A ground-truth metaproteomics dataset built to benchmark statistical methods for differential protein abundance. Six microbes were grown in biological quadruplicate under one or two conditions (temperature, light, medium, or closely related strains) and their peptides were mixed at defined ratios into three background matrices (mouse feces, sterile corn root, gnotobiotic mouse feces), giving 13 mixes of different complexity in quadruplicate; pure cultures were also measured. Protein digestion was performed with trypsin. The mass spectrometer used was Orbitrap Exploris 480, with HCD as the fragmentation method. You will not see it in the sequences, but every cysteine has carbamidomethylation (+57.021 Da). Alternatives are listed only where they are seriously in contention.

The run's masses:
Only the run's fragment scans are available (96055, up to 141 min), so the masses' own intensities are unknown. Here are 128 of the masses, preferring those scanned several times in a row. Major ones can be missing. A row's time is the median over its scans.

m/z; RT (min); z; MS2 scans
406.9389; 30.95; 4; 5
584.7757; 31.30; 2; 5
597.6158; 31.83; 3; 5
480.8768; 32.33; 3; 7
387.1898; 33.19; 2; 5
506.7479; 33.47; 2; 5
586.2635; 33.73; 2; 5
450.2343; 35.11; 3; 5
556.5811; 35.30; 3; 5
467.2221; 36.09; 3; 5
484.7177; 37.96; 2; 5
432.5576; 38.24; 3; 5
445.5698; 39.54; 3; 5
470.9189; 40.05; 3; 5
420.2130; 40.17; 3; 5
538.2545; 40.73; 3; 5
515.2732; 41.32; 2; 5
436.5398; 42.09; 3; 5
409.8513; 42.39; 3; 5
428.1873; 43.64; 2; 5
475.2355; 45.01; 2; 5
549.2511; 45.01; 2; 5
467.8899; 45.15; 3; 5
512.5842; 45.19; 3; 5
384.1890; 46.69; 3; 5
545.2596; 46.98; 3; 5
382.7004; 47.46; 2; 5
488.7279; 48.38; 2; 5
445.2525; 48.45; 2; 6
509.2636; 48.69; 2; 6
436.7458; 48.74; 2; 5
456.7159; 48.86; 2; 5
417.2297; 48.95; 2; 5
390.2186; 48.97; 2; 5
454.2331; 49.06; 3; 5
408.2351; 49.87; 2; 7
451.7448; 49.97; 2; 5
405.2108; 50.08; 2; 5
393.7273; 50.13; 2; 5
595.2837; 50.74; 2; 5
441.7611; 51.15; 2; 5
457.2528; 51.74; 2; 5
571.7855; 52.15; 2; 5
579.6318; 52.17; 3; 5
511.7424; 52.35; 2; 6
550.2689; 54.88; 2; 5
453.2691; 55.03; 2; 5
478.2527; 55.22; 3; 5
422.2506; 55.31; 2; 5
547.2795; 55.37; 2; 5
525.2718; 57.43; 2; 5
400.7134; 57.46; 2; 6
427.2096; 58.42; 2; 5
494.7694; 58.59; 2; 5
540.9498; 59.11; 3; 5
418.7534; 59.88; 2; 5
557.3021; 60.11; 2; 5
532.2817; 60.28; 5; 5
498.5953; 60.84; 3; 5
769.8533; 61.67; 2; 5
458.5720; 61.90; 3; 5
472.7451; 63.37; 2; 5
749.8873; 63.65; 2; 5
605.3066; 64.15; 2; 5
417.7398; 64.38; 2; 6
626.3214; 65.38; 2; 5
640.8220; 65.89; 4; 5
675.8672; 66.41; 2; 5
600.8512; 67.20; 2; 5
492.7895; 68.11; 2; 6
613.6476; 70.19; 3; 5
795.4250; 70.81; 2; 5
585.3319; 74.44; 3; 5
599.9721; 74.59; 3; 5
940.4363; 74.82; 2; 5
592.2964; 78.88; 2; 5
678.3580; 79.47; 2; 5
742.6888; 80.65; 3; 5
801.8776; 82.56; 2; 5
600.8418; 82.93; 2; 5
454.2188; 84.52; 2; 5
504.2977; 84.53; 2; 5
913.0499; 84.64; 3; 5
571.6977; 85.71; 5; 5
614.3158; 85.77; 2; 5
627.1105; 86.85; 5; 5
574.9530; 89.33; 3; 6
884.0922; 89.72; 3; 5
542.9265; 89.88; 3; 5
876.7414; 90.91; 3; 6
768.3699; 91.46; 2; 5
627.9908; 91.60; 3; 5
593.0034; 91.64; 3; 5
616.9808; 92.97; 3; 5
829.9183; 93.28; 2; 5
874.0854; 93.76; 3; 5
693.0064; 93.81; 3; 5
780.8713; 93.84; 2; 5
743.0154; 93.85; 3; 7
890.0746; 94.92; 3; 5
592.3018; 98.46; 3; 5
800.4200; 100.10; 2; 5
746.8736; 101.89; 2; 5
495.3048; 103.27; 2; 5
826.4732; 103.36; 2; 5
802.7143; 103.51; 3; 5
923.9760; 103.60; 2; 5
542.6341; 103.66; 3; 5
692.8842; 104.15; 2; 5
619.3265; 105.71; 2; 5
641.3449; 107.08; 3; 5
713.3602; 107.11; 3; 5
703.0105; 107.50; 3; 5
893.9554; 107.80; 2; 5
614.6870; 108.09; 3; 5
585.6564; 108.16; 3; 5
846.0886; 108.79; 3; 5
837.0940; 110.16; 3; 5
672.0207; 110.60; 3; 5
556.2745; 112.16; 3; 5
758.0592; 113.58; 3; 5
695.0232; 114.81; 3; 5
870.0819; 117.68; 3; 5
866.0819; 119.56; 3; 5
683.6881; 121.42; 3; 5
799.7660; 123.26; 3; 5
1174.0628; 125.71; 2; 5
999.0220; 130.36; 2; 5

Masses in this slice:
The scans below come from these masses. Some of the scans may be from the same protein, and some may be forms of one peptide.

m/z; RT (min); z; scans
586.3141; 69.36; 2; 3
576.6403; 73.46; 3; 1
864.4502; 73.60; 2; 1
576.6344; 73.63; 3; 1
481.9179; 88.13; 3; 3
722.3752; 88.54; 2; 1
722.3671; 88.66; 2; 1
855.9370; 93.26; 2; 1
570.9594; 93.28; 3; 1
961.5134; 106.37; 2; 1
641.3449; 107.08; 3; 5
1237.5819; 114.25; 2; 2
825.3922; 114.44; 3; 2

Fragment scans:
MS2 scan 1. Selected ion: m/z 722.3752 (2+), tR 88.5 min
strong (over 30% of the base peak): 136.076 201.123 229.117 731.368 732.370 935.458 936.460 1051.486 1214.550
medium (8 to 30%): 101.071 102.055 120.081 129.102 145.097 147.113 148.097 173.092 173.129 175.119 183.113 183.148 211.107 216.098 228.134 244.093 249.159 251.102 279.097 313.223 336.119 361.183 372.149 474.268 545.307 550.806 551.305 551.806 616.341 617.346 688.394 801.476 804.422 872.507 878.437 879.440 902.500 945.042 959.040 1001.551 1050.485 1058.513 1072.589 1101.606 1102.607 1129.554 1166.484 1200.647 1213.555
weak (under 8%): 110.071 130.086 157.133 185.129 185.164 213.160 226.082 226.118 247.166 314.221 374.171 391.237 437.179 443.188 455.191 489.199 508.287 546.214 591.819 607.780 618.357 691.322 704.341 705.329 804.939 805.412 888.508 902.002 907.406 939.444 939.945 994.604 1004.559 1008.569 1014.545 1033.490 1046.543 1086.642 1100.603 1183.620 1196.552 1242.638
Peak annotations:
- 147.113: y1
- 617.346: y5
- 801.476: y7
- 872.507: y8
- 1001.551: y9
- 1072.589: y10
- 1200.647: y11
- 244.093: b2
- 372.149: b3
- 443.188: b4
- 129.102: y1-H2O
- 130.086: y1-NH3
- 1183.620: y11-NH3
- 591.819: y11-H2O++
- 226.082: b2-H2O
- 216.098: a2
- 101.071: imm. Q
- 102.055: imm. E
Top candidate: NEQAEAIAEELVK
Estimated confidence: 90%
Close rivals: none
Source protein: Coproporphyrinogen-III oxidase (hemN1, Q1M8J8, Rhizobium johnstonii)
Probably co-isolated: EVYDGFDAAIGER (2+, m/z 721.33): y1 175.119, b2 229.117, y3 361.183, y4 474.268, y5 545.307, y6 616.341, y7 731.368, y8 878.437, y9 935.458, y10 1050.485, y11 1213.555

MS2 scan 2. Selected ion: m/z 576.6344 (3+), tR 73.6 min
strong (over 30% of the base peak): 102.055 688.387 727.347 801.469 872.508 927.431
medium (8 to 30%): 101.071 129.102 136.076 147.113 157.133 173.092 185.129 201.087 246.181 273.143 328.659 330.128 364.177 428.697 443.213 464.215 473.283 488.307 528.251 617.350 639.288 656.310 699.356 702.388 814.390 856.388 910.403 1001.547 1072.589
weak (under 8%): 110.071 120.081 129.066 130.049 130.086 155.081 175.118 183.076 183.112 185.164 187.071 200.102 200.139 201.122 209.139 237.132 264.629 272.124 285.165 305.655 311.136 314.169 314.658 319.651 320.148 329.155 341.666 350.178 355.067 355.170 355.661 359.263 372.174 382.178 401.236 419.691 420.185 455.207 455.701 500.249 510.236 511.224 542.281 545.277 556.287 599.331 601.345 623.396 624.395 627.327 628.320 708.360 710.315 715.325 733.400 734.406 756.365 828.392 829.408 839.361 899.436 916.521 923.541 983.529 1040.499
Relative to scan 1, the neutral mass is about 284.15 Da heavier. The peaks in common include scan 1's y1, y5, y7, y8, y9 and y10. Shifted by that mass: that scan's b2 to 528.251 (b4 here), b3 to 656.310 (b5 here), b4 to 727.347 (b6 here).
Peak annotations:
- 147.113: y1
- 246.181: y2
- 359.263: y3
- 488.307: y4
- 617.350: y5
- 688.387: y6
- 801.469: y7
- 401.236: y7++
- 872.508: y8
- 1001.547: y9
- 1072.589: y10
- 285.165: b2
- 528.251: b4
- 264.629: b4++
- 656.310: b5
- 328.659: b5++
- 727.347: b6
- 364.177: b6++
- 856.388: b7
- 428.697: b7++
- 927.431: b8
- 464.215: b8++
- 1040.499: b9
- 129.102: y1-H2O
- 130.086: y1-NH3
- 599.331: y5-H2O
- 983.529: y9-H2O
- 382.178: b3-NH3
- 510.236: b4-H2O
- 511.224: b4-NH3
- 639.288: b5-NH3
- 319.651: b5-H2O++
- 320.148: b5-NH3++
- 710.315: b6-NH3
- 355.170: b6-H2O++
- 355.661: b6-NH3++
- 839.361: b7-NH3
- 419.691: b7-H2O++
- 420.185: b7-NH3++
- 910.403: b8-NH3
- 455.207: b8-H2O++
- 455.701: b8-NH3++
- 101.071: a1
- 699.356: a6
- 828.392: a7
- 899.436: a8
- 157.133: int(AI-CO)
- 173.092: int(AE-CO)
- 183.076: int(AE-H2O)
- 185.129: int(AI)
- 200.102: int(QA)
- 201.087: int(AE)
- 272.124: int(AEA)
- 314.169: int(EAI)
- 330.128: int(AEE)
- 372.174: int(EEL)
- 443.213: int(IAEE)
- 102.055: imm. E
Top candidate: QRNEQAEAIAEELVK
Estimated confidence: 99%
Close rivals: none
Source protein: Coproporphyrinogen-III oxidase (hemN1, Q1M8J8, Rhizobium johnstonii)

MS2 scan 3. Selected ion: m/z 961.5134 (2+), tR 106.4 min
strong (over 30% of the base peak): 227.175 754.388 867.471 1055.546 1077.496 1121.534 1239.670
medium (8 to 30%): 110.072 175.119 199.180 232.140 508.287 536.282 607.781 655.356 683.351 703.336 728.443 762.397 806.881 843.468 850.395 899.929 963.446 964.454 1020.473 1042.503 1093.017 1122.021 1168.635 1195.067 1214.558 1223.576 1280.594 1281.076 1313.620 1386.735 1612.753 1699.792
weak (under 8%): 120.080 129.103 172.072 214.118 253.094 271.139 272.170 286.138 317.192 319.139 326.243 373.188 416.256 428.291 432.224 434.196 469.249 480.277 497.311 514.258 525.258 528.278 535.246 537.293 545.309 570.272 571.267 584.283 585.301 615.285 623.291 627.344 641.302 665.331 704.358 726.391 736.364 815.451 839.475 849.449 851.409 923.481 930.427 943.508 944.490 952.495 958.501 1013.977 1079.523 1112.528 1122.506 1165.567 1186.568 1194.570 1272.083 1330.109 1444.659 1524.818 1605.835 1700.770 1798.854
Peak annotations:
- 175.119: y1
- 317.192: y3
- 728.443: y7
- 843.468: y8
- 958.501: y9
- 1055.546: y10
- 528.278: y10++
- 1168.635: y11
- 1239.670: y12
- 1386.735: y13
- 762.397: y14++
- 536.282: b5
- 683.351: b6
- 754.388: b7
- 867.471: b8
- 1194.570: b11
- 1605.835: b15
- 508.287: a5
- 655.356: a6
- 726.391: a7
- 839.475: a8
- 286.138: int(GLD)
- 110.072: imm. H
- 120.080: imm. F
Top candidate: IGLDHFALPDDQLAVAAR
Estimated confidence: 98%
Close rivals: none
Source protein: Coproporphyrinogen-III oxidase (hemN1, Q1M8J8, Rhizobium johnstonii)
Probably co-isolated: LLVNGFGTGVEVSPAMVHGGPYPATSDGR (3+, m/z 962.48): b2 227.175, y2 232.140, b3 326.243, y4 434.196, b5 497.311, y5 535.246, y7 703.336, y9 963.446, y10 1020.473, y11 1077.496, y12 1214.558, y13 1313.620, y14 1444.659, y16 1612.753, y17 1699.792, y18 1798.854

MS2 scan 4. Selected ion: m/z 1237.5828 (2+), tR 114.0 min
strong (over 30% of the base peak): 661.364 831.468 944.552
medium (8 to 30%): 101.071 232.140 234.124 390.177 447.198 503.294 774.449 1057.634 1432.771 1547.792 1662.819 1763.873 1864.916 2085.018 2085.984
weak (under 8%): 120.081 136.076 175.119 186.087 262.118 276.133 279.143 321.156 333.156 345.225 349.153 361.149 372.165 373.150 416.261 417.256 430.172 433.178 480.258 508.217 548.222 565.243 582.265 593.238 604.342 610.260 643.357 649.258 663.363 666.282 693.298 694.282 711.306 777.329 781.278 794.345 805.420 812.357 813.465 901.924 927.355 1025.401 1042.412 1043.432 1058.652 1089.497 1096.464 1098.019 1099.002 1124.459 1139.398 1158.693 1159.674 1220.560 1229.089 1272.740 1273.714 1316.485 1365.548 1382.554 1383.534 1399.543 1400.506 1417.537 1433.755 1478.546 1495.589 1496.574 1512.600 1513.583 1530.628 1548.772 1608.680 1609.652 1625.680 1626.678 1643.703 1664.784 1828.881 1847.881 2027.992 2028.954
Peak annotations:
- 175.119: y1
- 232.140: y2
- 345.225: y3
- 416.261: y4
- 503.294: y5
- 604.342: y6
- 661.364: y7
- 774.449: y8
- 831.468: y9
- 944.552: y10
- 1057.634: y11
- 1158.693: y12
- 1272.740: y13
- 1432.771: y14
- 1547.792: y15
- 1662.819: y16
- 1763.873: y17
- 1864.916: y18
- 2027.992: y19
- 2085.018: y20
- 262.118: b2
- 390.177: b3
- 447.198: b4
- 610.260: b5
- 711.306: b6
- 812.357: b7
- 1042.412: b9
- 1316.485: b11
- 1417.537: b12
- 1530.628: b13
- 1643.703: b14
- 643.357: y7-H2O
- 813.465: y9-H2O
- 1847.881: y18-NH3
- 1098.019: y21-H2O++
- 372.165: b3-H2O
- 373.150: b3-NH3
- 430.172: b4-NH3
- 593.238: b5-NH3
- 693.298: b6-H2O
- 694.282: b6-NH3
- 794.345: b7-H2O
- 1025.401: b9-NH3
- 1399.543: b12-H2O
- 1400.506: b12-NH3
- 1512.600: b13-H2O
- 1513.583: b13-NH3
- 1625.680: b14-H2O
- 1626.678: b14-NH3
- 234.124: a2
- 582.265: a5
- 1229.089: precursor-NH3++
- 186.087: int(QG)
- 276.133: int(FQ)
- 333.156: int(FQG)
- 349.153: int(QGY)
- 101.071: imm. Q
- 120.081: imm. F
- 136.076: imm. Y
Top candidate: NFQGYTTDDCNTLIGLGTSAIGR
Estimated confidence: 99%
Close rivals: none
Source protein: Coproporphyrinogen-III oxidase (hemN1, Q1M8J8, Rhizobium johnstonii)

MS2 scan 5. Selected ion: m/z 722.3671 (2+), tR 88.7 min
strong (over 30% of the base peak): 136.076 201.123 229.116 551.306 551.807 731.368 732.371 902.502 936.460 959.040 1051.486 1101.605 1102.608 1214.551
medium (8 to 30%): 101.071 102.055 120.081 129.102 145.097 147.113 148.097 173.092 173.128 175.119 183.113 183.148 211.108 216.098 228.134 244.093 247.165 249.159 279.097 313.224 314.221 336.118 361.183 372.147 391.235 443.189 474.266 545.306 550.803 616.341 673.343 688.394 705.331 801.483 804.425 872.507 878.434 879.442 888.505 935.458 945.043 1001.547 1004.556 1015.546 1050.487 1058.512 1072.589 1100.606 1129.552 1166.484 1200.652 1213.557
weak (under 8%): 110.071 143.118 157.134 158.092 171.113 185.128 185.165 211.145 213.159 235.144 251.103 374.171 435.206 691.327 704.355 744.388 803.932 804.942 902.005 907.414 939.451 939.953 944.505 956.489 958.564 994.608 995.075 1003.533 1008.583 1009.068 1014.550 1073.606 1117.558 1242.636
The same precursor as scan 1 and at about the same time. The peaks in common include that scan's b3, b4, y1, y7, y8, y9, y10 and y11.
Peak annotations:
- 147.113: y1
- 688.394: y6
- 801.483: y7
- 872.507: y8
- 1001.547: y9
- 1072.589: y10
- 1200.652: y11
- 244.093: b2
- 372.147: b3
- 443.189: b4
- 129.102: y1-H2O
- 216.098: a2
- 101.071: imm. Q
- 102.055: imm. E
Top candidate: NEQAEAIAEELVK
Estimated confidence: 90%
Close rivals: none
Source protein: Coproporphyrinogen-III oxidase (hemN1, Q1M8J8, Rhizobium johnstonii)
Probably co-isolated: EVYDGFDAAIGER (2+, m/z 721.33): y1 175.119, b2 229.116, y3 361.183, y4 474.266, y5 545.306, y6 616.341, y7 731.368, y8 878.434, y9 935.458, y10 1050.487, y11 1213.557

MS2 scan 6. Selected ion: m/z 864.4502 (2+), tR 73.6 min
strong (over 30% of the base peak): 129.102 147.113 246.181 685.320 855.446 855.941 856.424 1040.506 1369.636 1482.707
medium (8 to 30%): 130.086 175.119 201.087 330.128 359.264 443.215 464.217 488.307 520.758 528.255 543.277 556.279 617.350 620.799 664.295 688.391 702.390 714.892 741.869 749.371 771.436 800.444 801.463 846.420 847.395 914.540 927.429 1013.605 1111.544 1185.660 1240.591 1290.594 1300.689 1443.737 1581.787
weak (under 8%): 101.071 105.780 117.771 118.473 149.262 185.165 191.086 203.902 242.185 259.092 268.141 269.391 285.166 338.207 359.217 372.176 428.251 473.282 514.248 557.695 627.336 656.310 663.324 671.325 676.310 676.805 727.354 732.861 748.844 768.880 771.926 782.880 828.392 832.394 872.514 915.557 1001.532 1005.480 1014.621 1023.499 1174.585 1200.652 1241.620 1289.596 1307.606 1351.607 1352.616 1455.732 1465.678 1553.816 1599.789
The same neutral mass as scan 2, at another charge and at about the same time. The peaks in common include that scan's y1, y2, y3, y4, y5, y6, y7 and y8.
Peak annotations:
- 147.113: y1
- 246.181: y2
- 359.264: y3
- 488.307: y4
- 617.350: y5
- 688.391: y6
- 801.463: y7
- 872.514: y8
- 1200.652: y11
- 1443.737: y13
- 285.166: b2
- 528.255: b4
- 656.310: b5
- 727.354: b6
- 927.429: b8
- 464.217: b8++
- 1040.506: b9
- 520.758: b9++
- 1111.544: b10
- 556.279: b10++
- 1240.591: b11
- 620.799: b11++
- 1369.636: b12
- 685.320: b12++
- 1482.707: b13
- 741.869: b13++
- 1581.787: b14
- 129.102: y1-H2O
- 130.086: y1-NH3
- 428.251: y8-NH3++
- 268.141: b2-NH3
- 1023.499: b9-NH3
- 1351.607: b12-H2O
- 1352.616: b12-NH3
- 676.310: b12-H2O++
- 676.805: b12-NH3++
- 1465.678: b13-NH3
- 732.861: b13-H2O++
- 782.880: b14-NH3++
- 101.071: a1
- 855.446: precursor-H2O++
- 855.941: precursor-NH3++
- 201.087: int(AE)
- 259.092: int(EE)
- 330.128: int(AEE)
- 372.176: int(EEL)
- 443.215: int(IAEE)
Top candidate: QRNEQAEAIAEELVK
Estimated confidence: 99%
Close rivals: none
Source protein: Coproporphyrinogen-III oxidase (hemN1, Q1M8J8, Rhizobium johnstonii)

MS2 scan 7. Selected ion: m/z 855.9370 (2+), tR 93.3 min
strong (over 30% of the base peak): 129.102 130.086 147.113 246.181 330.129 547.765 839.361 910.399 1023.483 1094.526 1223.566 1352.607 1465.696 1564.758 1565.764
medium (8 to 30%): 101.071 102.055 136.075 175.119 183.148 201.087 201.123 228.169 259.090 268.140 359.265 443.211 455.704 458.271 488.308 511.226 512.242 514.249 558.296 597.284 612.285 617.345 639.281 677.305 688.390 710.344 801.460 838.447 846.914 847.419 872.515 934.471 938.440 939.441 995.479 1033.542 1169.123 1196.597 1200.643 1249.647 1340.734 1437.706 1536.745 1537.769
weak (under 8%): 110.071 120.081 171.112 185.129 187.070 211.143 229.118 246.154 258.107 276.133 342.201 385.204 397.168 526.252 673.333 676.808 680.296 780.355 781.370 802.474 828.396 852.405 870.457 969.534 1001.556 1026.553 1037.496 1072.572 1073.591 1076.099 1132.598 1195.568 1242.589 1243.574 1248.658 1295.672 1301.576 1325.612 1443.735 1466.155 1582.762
Against scan 2, this peptide measures about 17.02 Da lighter. Shared peaks include that scan's y1, y2, y3, y4, y5, y6, y8 and y9. Moved by the same mass: that scan's b2 to 268.140, b4 to 511.226, b5 to 639.281, b7 to 839.361, b8 to 910.399.
Peak annotations:
- 147.113: y1
- 246.181: y2
- 359.265: y3
- 488.308: y4
- 617.345: y5
- 688.390: y6
- 872.515: y8
- 1001.556: y9
- 1200.643: y11
- 1443.735: y13
- 268.140: b2
- 511.226: b4
- 639.281: b5
- 839.361: b7
- 910.399: b8
- 455.704: b8++
- 1023.483: b9
- 512.242: b9++
- 1094.526: b10
- 547.765: b10++
- 1223.566: b11
- 612.285: b11++
- 1352.607: b12
- 676.808: b12++
- 1465.696: b13
- 1564.758: b14
- 129.102: y1-H2O
- 130.086: y1-NH3
- 228.169: y2-H2O
- 1195.568: a11
- 847.419: precursor-NH3++
- 185.129: int(AI)
- 201.087: int(AE)
- 258.107: int(EQ)
- 259.090: int(EE)
- 330.129: int(AEE)
- 342.201: int(ELV)
- 443.211: int(IAEE)
- 101.071: imm. Q
- 102.055: imm. E
- 677.305: b12++ iso1
- 1565.764: b14 iso1
Top candidate: [-17.0265]-QRNEQAEAIAEELVK
Estimated confidence: 99%
Close rivals: none
Source protein: Coproporphyrinogen-III oxidase (hemN1, Q1M8J8, Rhizobium johnstonii)

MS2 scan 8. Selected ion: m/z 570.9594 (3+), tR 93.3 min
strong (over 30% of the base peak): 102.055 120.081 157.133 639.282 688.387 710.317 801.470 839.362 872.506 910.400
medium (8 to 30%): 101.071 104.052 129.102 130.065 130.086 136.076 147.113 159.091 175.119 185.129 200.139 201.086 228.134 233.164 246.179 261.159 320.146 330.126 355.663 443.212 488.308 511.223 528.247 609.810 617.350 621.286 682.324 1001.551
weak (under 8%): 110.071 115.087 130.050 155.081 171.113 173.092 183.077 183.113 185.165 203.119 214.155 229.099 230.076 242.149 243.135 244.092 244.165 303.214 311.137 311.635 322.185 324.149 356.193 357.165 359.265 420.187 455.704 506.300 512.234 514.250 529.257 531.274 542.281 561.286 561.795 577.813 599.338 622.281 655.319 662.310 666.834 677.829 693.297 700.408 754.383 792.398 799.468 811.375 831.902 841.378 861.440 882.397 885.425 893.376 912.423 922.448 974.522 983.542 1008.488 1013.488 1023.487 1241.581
The same neutral mass as scan 7, at another charge and at about the same time. Shared peaks include that scan's y1, y2, y3, y4, y5, y6, y8 and y9.
Peak annotations:
- 147.113: y1
- 246.179: y2
- 359.265: y3
- 488.308: y4
- 617.350: y5
- 688.387: y6
- 801.470: y7
- 872.506: y8
- 1001.551: y9
- 511.223: b4
- 639.282: b5
- 320.146: b5++
- 710.317: b6
- 355.663: b6++
- 839.362: b7
- 420.187: b7++
- 910.400: b8
- 455.704: b8++
- 1023.487: b9
- 129.102: y1-H2O
- 130.086: y1-NH3
- 599.338: y5-H2O
- 983.542: y9-H2O
- 311.137: b5-H2O++
- 311.635: b5-NH3++
- 693.297: b6-NH3
- 893.376: b8-NH3
- 682.324: a6
- 157.133: int(AI-CO)
- 173.092: int(AE-CO)
- 183.077: int(AE-H2O)
- 185.129: int(AI)
- 201.086: int(AE)
- 243.135: int(EL)
- 244.092: int(NE)
- 330.126: int(AEE)
- 443.212: int(IAEE)
- 101.071: imm. Q
- 102.055: imm. E
Top candidate: [-17.0265]-QRNEQAEAIAEELVK
Estimated confidence: 99%
Close rivals: none
Source protein: Coproporphyrinogen-III oxidase (hemN1, Q1M8J8, Rhizobium johnstonii)

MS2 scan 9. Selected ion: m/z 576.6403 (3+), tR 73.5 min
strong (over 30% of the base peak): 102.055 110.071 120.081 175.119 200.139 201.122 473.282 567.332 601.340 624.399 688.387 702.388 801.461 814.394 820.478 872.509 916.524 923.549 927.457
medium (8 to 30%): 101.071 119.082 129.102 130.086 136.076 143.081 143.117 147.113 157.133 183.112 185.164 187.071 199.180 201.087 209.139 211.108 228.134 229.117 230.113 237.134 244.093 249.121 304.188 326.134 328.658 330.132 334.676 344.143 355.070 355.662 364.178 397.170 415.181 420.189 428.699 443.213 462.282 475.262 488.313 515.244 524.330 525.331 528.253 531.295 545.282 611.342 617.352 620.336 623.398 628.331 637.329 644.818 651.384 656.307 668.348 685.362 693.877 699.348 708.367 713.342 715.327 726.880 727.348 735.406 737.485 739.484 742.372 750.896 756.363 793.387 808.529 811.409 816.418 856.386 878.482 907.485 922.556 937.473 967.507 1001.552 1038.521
The same neutral mass as scan 6, in a different charge state and at about the same time. Shared peaks include scan 6's b4, b5, b6, y1, y4, y5, y6 and y8.
Peak annotations:
- 147.113: y1
- 488.313: y4
- 617.352: y5
- 688.387: y6
- 872.509: y8
- 1001.552: y9
- 528.253: b4
- 656.307: b5
- 328.658: b5++
- 727.348: b6
- 364.178: b6++
- 856.386: b7
- 428.699: b7++
- 129.102: y1-H2O
- 130.086: y1-NH3
- 355.662: b6-NH3++
- 420.189: b7-NH3++
- 101.071: a1
- 330.132: int(AEE)
- 443.213: int(IAEE)
- 102.055: imm. E
Top candidate: QRNEQAEAIAEELVK
Estimated confidence: 90%
Close rivals: none
Source protein: Coproporphyrinogen-III oxidase (hemN1, Q1M8J8, Rhizobium johnstonii)
Probably co-isolated: EVDAIVHVLR (2+, m/z 575.83): y1 175.119, b2 229.117, b3 344.143, b4 415.181, y4 524.330, y5 623.398

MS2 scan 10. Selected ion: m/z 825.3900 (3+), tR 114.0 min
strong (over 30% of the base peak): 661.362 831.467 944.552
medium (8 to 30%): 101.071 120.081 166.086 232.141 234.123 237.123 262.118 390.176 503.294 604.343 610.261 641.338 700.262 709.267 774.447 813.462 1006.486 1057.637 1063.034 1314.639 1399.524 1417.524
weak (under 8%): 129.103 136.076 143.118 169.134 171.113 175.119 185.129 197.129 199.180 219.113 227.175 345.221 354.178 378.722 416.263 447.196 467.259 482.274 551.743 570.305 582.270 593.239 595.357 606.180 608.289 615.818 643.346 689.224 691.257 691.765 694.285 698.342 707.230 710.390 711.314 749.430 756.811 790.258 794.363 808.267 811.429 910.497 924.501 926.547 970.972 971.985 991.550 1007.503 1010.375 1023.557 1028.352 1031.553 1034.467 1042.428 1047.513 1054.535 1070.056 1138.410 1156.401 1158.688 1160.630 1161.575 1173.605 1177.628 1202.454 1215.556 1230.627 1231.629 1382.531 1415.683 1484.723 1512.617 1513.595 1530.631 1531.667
The same neutral mass as scan 4, at another charge and at about the same time. Shared peaks include scan 4's y5, y6, y7, y8, y9, y10, y11 and y12.
Peak annotations:
- 175.119: y1
- 232.141: y2
- 345.221: y3
- 416.263: y4
- 503.294: y5
- 604.343: y6
- 661.362: y7
- 774.447: y8
- 831.467: y9
- 944.552: y10
- 1057.637: y11
- 1158.688: y12
- 262.118: b2
- 390.176: b3
- 447.196: b4
- 610.261: b5
- 711.314: b6
- 1042.428: b9
- 1202.454: b10
- 1417.524: b12
- 1530.631: b13
- 643.346: y7-H2O
- 378.722: y8-H2O++
- 813.462: y9-H2O
- 926.547: y10-H2O
- 593.239: b5-NH3
- 694.285: b6-NH3
- 1399.524: b12-H2O
- 1512.617: b13-H2O
- 1513.595: b13-NH3
- 234.123: a2
- 582.270: a5
- 143.118: int(IG-CO)
- 171.113: int(IG)
- 185.129: int(AI)
- 199.180: int(LI-CO)
- 227.175: int(LI)
- 101.071: imm. Q
- 120.081: imm. F
- 136.076: imm. Y
Top candidate: NFQGYTTDDCNTLIGLGTSAIGR
Estimated confidence: 99%
Close rivals: none
Source protein: Coproporphyrinogen-III oxidase (hemN1, Q1M8J8, Rhizobium johnstonii)
Probably co-isolated: FAITHAPGCM[+15.9949]LVTDKPNAALIAF (3+, m/z 825.43): y1 166.086, b2 219.113, y2 237.123, b5 570.305, b6 641.338, y11 1160.630, b12 1314.639, b13 1415.683

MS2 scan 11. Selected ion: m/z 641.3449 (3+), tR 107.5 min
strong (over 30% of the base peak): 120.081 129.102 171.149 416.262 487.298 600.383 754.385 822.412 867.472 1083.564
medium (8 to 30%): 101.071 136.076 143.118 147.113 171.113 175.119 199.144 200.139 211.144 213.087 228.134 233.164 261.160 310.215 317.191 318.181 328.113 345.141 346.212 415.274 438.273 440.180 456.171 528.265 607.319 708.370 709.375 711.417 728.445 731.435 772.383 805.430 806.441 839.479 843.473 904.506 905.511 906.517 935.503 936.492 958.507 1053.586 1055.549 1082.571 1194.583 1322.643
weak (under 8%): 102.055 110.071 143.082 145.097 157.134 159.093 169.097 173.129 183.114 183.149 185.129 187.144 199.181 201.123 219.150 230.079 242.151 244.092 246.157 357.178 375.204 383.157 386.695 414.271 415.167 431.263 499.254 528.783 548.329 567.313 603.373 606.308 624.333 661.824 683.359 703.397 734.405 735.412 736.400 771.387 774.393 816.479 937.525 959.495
Same neutral mass as scan 3, at another charge. Shared peaks include scan 3's b8, b11, y1, y3, y7, y8, y9 and y10.
Peak annotations:
- 175.119: y1
- 246.157: y2
- 317.191: y3
- 416.262: y4
- 487.298: y5
- 600.383: y6
- 728.445: y7
- 843.473: y8
- 958.507: y9
- 1055.549: y10
- 171.113: b2
- 683.359: b6
- 754.385: b7
- 867.472: b8
- 1194.583: b11
- 1322.643: b12
- 661.824: b12++
- 711.417: y7-NH3
- 143.118: a2
- 839.479: a8
- 242.151: int(AVA)
- 328.113: int(PDD)
- 357.178: int(DQL)
- 456.171: int(PDDQ)
- 101.071: imm. Q
- 110.071: imm. H
- 120.081: imm. F
Top candidate: IGLDHFALPDDQLAVAAR
Estimated confidence: 99%
Close rivals: none
Source protein: Coproporphyrinogen-III oxidase (hemN1, Q1M8J8, Rhizobium johnstonii)

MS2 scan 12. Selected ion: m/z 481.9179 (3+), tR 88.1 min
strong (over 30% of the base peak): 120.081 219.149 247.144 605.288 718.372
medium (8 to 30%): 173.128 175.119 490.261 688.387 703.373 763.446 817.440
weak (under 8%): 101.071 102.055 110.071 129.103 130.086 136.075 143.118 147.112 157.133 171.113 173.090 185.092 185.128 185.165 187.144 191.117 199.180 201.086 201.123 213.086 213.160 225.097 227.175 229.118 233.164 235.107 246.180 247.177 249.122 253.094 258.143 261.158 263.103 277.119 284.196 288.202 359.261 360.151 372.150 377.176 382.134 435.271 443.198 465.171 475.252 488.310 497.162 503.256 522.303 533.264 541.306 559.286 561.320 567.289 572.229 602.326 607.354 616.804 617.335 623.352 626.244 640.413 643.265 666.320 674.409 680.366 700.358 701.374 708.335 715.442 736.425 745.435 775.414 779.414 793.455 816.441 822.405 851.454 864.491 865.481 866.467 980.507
The same neutral mass as scan 5, in a different charge state. Shared peaks include that scan's b3, y1 and y6.
Peak annotations:
- 147.112: y1
- 246.180: y2
- 359.261: y3
- 488.310: y4
- 688.387: y6
- 372.150: b3
- 572.229: b5
- 643.265: b6
- 129.103: y1-H2O
- 130.086: y1-NH3
- 626.244: b6-NH3
- 101.071: imm. Q
- 102.055: imm. E
Top candidate: NEQAEAIAEELVK
Estimated confidence: 90%
Close rivals: none
Source protein: Coproporphyrinogen-III oxidase (hemN1, Q1M8J8, Rhizobium johnstonii)
Probably co-isolated: FVLDLSDR (2+, m/z 482.76): y1 175.119, b2 247.144, y3 377.176, b4 475.252, y4 490.261, y5 605.288, y6 718.372, y7 817.440

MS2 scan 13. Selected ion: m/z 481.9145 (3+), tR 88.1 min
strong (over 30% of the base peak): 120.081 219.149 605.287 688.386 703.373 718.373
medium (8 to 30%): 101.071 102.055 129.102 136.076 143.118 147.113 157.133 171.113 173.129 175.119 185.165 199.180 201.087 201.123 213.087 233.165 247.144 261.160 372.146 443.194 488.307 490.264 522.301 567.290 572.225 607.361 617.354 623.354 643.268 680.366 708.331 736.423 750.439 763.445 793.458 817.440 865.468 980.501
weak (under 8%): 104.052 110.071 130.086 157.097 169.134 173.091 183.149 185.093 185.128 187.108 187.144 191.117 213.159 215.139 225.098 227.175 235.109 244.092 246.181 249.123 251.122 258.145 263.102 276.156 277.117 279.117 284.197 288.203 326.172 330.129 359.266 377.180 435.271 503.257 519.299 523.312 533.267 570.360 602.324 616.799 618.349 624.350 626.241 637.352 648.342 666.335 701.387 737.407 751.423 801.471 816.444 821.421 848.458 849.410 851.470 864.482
The same neutral mass as scan 5, in a different charge state. Shared peaks include that scan's b2, y1, y6 and y7.
Peak annotations:
- 147.113: y1
- 246.181: y2
- 359.266: y3
- 488.307: y4
- 617.354: y5
- 688.386: y6
- 801.471: y7
- 244.092: b2
- 572.225: b5
- 643.268: b6
- 129.102: y1-H2O
- 130.086: y1-NH3
- 626.241: b6-NH3
- 101.071: imm. Q
- 102.055: imm. E
Top candidate: NEQAEAIAEELVK
Estimated confidence: 90%
Close rivals: none
Source protein: Coproporphyrinogen-III oxidase (hemN1, Q1M8J8, Rhizobium johnstonii)
Probably co-isolated: FVLDLSDR (2+, m/z 482.76): y1 175.119, b2 247.144, y3 377.180, y4 490.264, y5 605.287, y6 718.373, y7 817.440

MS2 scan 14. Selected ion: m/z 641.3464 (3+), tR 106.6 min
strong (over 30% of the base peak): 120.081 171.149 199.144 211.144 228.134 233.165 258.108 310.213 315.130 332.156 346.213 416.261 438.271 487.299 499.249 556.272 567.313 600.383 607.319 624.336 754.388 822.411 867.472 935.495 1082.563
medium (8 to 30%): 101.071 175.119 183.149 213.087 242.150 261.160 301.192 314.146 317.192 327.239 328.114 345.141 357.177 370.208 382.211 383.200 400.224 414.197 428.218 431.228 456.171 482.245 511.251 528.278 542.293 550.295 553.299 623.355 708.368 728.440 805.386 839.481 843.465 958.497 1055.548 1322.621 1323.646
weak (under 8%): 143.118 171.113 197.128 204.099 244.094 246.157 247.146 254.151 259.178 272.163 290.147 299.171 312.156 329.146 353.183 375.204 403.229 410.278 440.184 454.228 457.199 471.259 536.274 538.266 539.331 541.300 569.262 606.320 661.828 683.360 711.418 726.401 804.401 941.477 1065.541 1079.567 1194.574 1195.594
The same precursor as scan 11. The peaks in common include scan 11's y3, y4, y5, y6, y7, y8, y9 and y10.
Peak annotations:
- 175.119: y1
- 246.157: y2
- 317.192: y3
- 416.261: y4
- 487.299: y5
- 600.383: y6
- 728.440: y7
- 843.465: y8
- 958.497: y9
- 1055.548: y10
- 528.278: y10++
- 171.113: b2
- 754.388: b7
- 867.472: b8
- 1194.574: b11
- 661.828: b12++
- 711.418: y7-NH3
- 941.477: y9-NH3
- 143.118: a2
- 839.481: a8
- 242.150: int(AVA)
- 328.114: int(PDD)
- 357.177: int(DQL)
- 456.171: int(PDDQ)
- 101.071: imm. Q
- 120.081: imm. F
Top candidate: IGLDHFALPDDQLAVAAR
Estimated confidence: 90%
Close rivals: none
Source protein: Coproporphyrinogen-III oxidase (hemN1, Q1M8J8, Rhizobium johnstonii)
Probably co-isolated: VVFINTGFLDR (2+, m/z 640.85): b2 199.144, y2 290.147, b3 346.213, y3 403.229, y4 550.295, y5 607.319, y6 708.368, y7 822.411, y8 935.495, y9 1082.563

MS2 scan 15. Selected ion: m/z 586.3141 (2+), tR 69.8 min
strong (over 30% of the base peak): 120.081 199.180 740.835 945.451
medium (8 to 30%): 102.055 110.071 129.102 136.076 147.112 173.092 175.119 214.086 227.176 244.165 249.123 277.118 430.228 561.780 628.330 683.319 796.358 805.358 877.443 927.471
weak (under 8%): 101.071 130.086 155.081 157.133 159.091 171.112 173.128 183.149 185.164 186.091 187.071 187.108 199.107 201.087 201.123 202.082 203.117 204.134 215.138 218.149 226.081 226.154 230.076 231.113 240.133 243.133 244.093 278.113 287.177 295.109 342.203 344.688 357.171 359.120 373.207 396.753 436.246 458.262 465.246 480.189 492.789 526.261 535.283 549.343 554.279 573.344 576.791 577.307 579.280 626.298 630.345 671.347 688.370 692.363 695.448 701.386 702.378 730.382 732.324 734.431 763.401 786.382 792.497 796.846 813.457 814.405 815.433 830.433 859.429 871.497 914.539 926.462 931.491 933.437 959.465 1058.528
Peak annotations:
- 147.112: y1
- 218.149: y2
- 430.228: y4
- 630.345: y6
- 701.386: y7
- 830.433: y8
- 945.451: y9
- 1058.528: y10
- 227.176: b2
- 342.203: b3
- 129.102: y1-H2O
- 130.086: y1-NH3
- 201.123: y2-NH3
- 199.180: a2
- 577.307: precursor-H2O++
- 102.055: imm. E
Top candidate: LIDEASLPDAK
Estimated confidence: 99%
Close rivals: none
Source protein: Coproporphyrinogen-III oxidase (hemN1, Q1M8J8, Rhizobium johnstonii)

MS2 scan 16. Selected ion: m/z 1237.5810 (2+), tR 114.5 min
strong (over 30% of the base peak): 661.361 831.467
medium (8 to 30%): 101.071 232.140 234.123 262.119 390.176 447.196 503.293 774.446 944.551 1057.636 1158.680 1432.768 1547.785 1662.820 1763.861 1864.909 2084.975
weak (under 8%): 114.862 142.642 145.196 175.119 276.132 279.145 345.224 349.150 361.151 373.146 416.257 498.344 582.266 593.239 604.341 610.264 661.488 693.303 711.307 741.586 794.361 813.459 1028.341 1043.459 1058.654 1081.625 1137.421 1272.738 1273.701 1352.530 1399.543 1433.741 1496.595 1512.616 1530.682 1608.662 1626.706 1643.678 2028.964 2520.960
Same neutral mass as scan 10, in a different charge state and at about the same time. The peaks in common include scan 10's y5, y6, y7, y8, y9, y10, y11 and y12.
Peak annotations:
- 175.119: y1
- 232.140: y2
- 345.224: y3
- 416.257: y4
- 503.293: y5
- 604.341: y6
- 661.361: y7
- 774.446: y8
- 831.467: y9
- 944.551: y10
- 1057.636: y11
- 1158.680: y12
- 1272.738: y13
- 1432.768: y14
- 1547.785: y15
- 1662.820: y16
- 1763.861: y17
- 1864.909: y18
- 2084.975: y20
- 262.119: b2
- 390.176: b3
- 447.196: b4
- 610.264: b5
- 711.307: b6
- 813.459: y9-H2O
- 373.146: b3-NH3
- 593.239: b5-NH3
- 693.303: b6-H2O
- 1512.616: b13-H2O
- 234.123: a2
- 582.266: a5
- 276.132: int(FQ)
- 349.150: int(QGY)
- 101.071: imm. Q
Top candidate: NFQGYTTDDCNTLIGLGTSAIGR
Estimated confidence: 99%
Close rivals: none
Source protein: Coproporphyrinogen-III oxidase (hemN1, Q1M8J8, Rhizobium johnstonii)

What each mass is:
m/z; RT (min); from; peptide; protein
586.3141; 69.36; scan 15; LIDEASLPDAK; hemN1
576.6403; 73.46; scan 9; QRNEQAEAIAEELVK; hemN1
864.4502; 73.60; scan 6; QRNEQAEAIAEELVK; hemN1
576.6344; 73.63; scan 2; QRNEQAEAIAEELVK; hemN1
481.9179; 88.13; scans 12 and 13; NEQAEAIAEELVK; hemN1
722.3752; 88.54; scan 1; NEQAEAIAEELVK; hemN1
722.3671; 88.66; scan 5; NEQAEAIAEELVK; hemN1
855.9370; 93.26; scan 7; [-17.0265]-QRNEQAEAIAEELVK; hemN1
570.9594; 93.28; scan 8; [-17.0265]-QRNEQAEAIAEELVK; hemN1
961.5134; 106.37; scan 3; IGLDHFALPDDQLAVAAR; hemN1
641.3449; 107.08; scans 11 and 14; IGLDHFALPDDQLAVAAR; hemN1
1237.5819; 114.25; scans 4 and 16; NFQGYTTDDCNTLIGLGTSAIGR; hemN1
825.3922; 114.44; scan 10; NFQGYTTDDCNTLIGLGTSAIGR; hemN1

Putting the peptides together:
- Scans 1, 2, 3, 4, 5, 6, 7, 8, 9, 10, 11, 12, 13, 14, 15 and 16: 5 peptides of Coproporphyrinogen-III oxidase (hemN1, Q1M8J8, Rhizobium johnstonii). These scans cover residues 256-281, 287-304 and 311-333 of its 456 residues.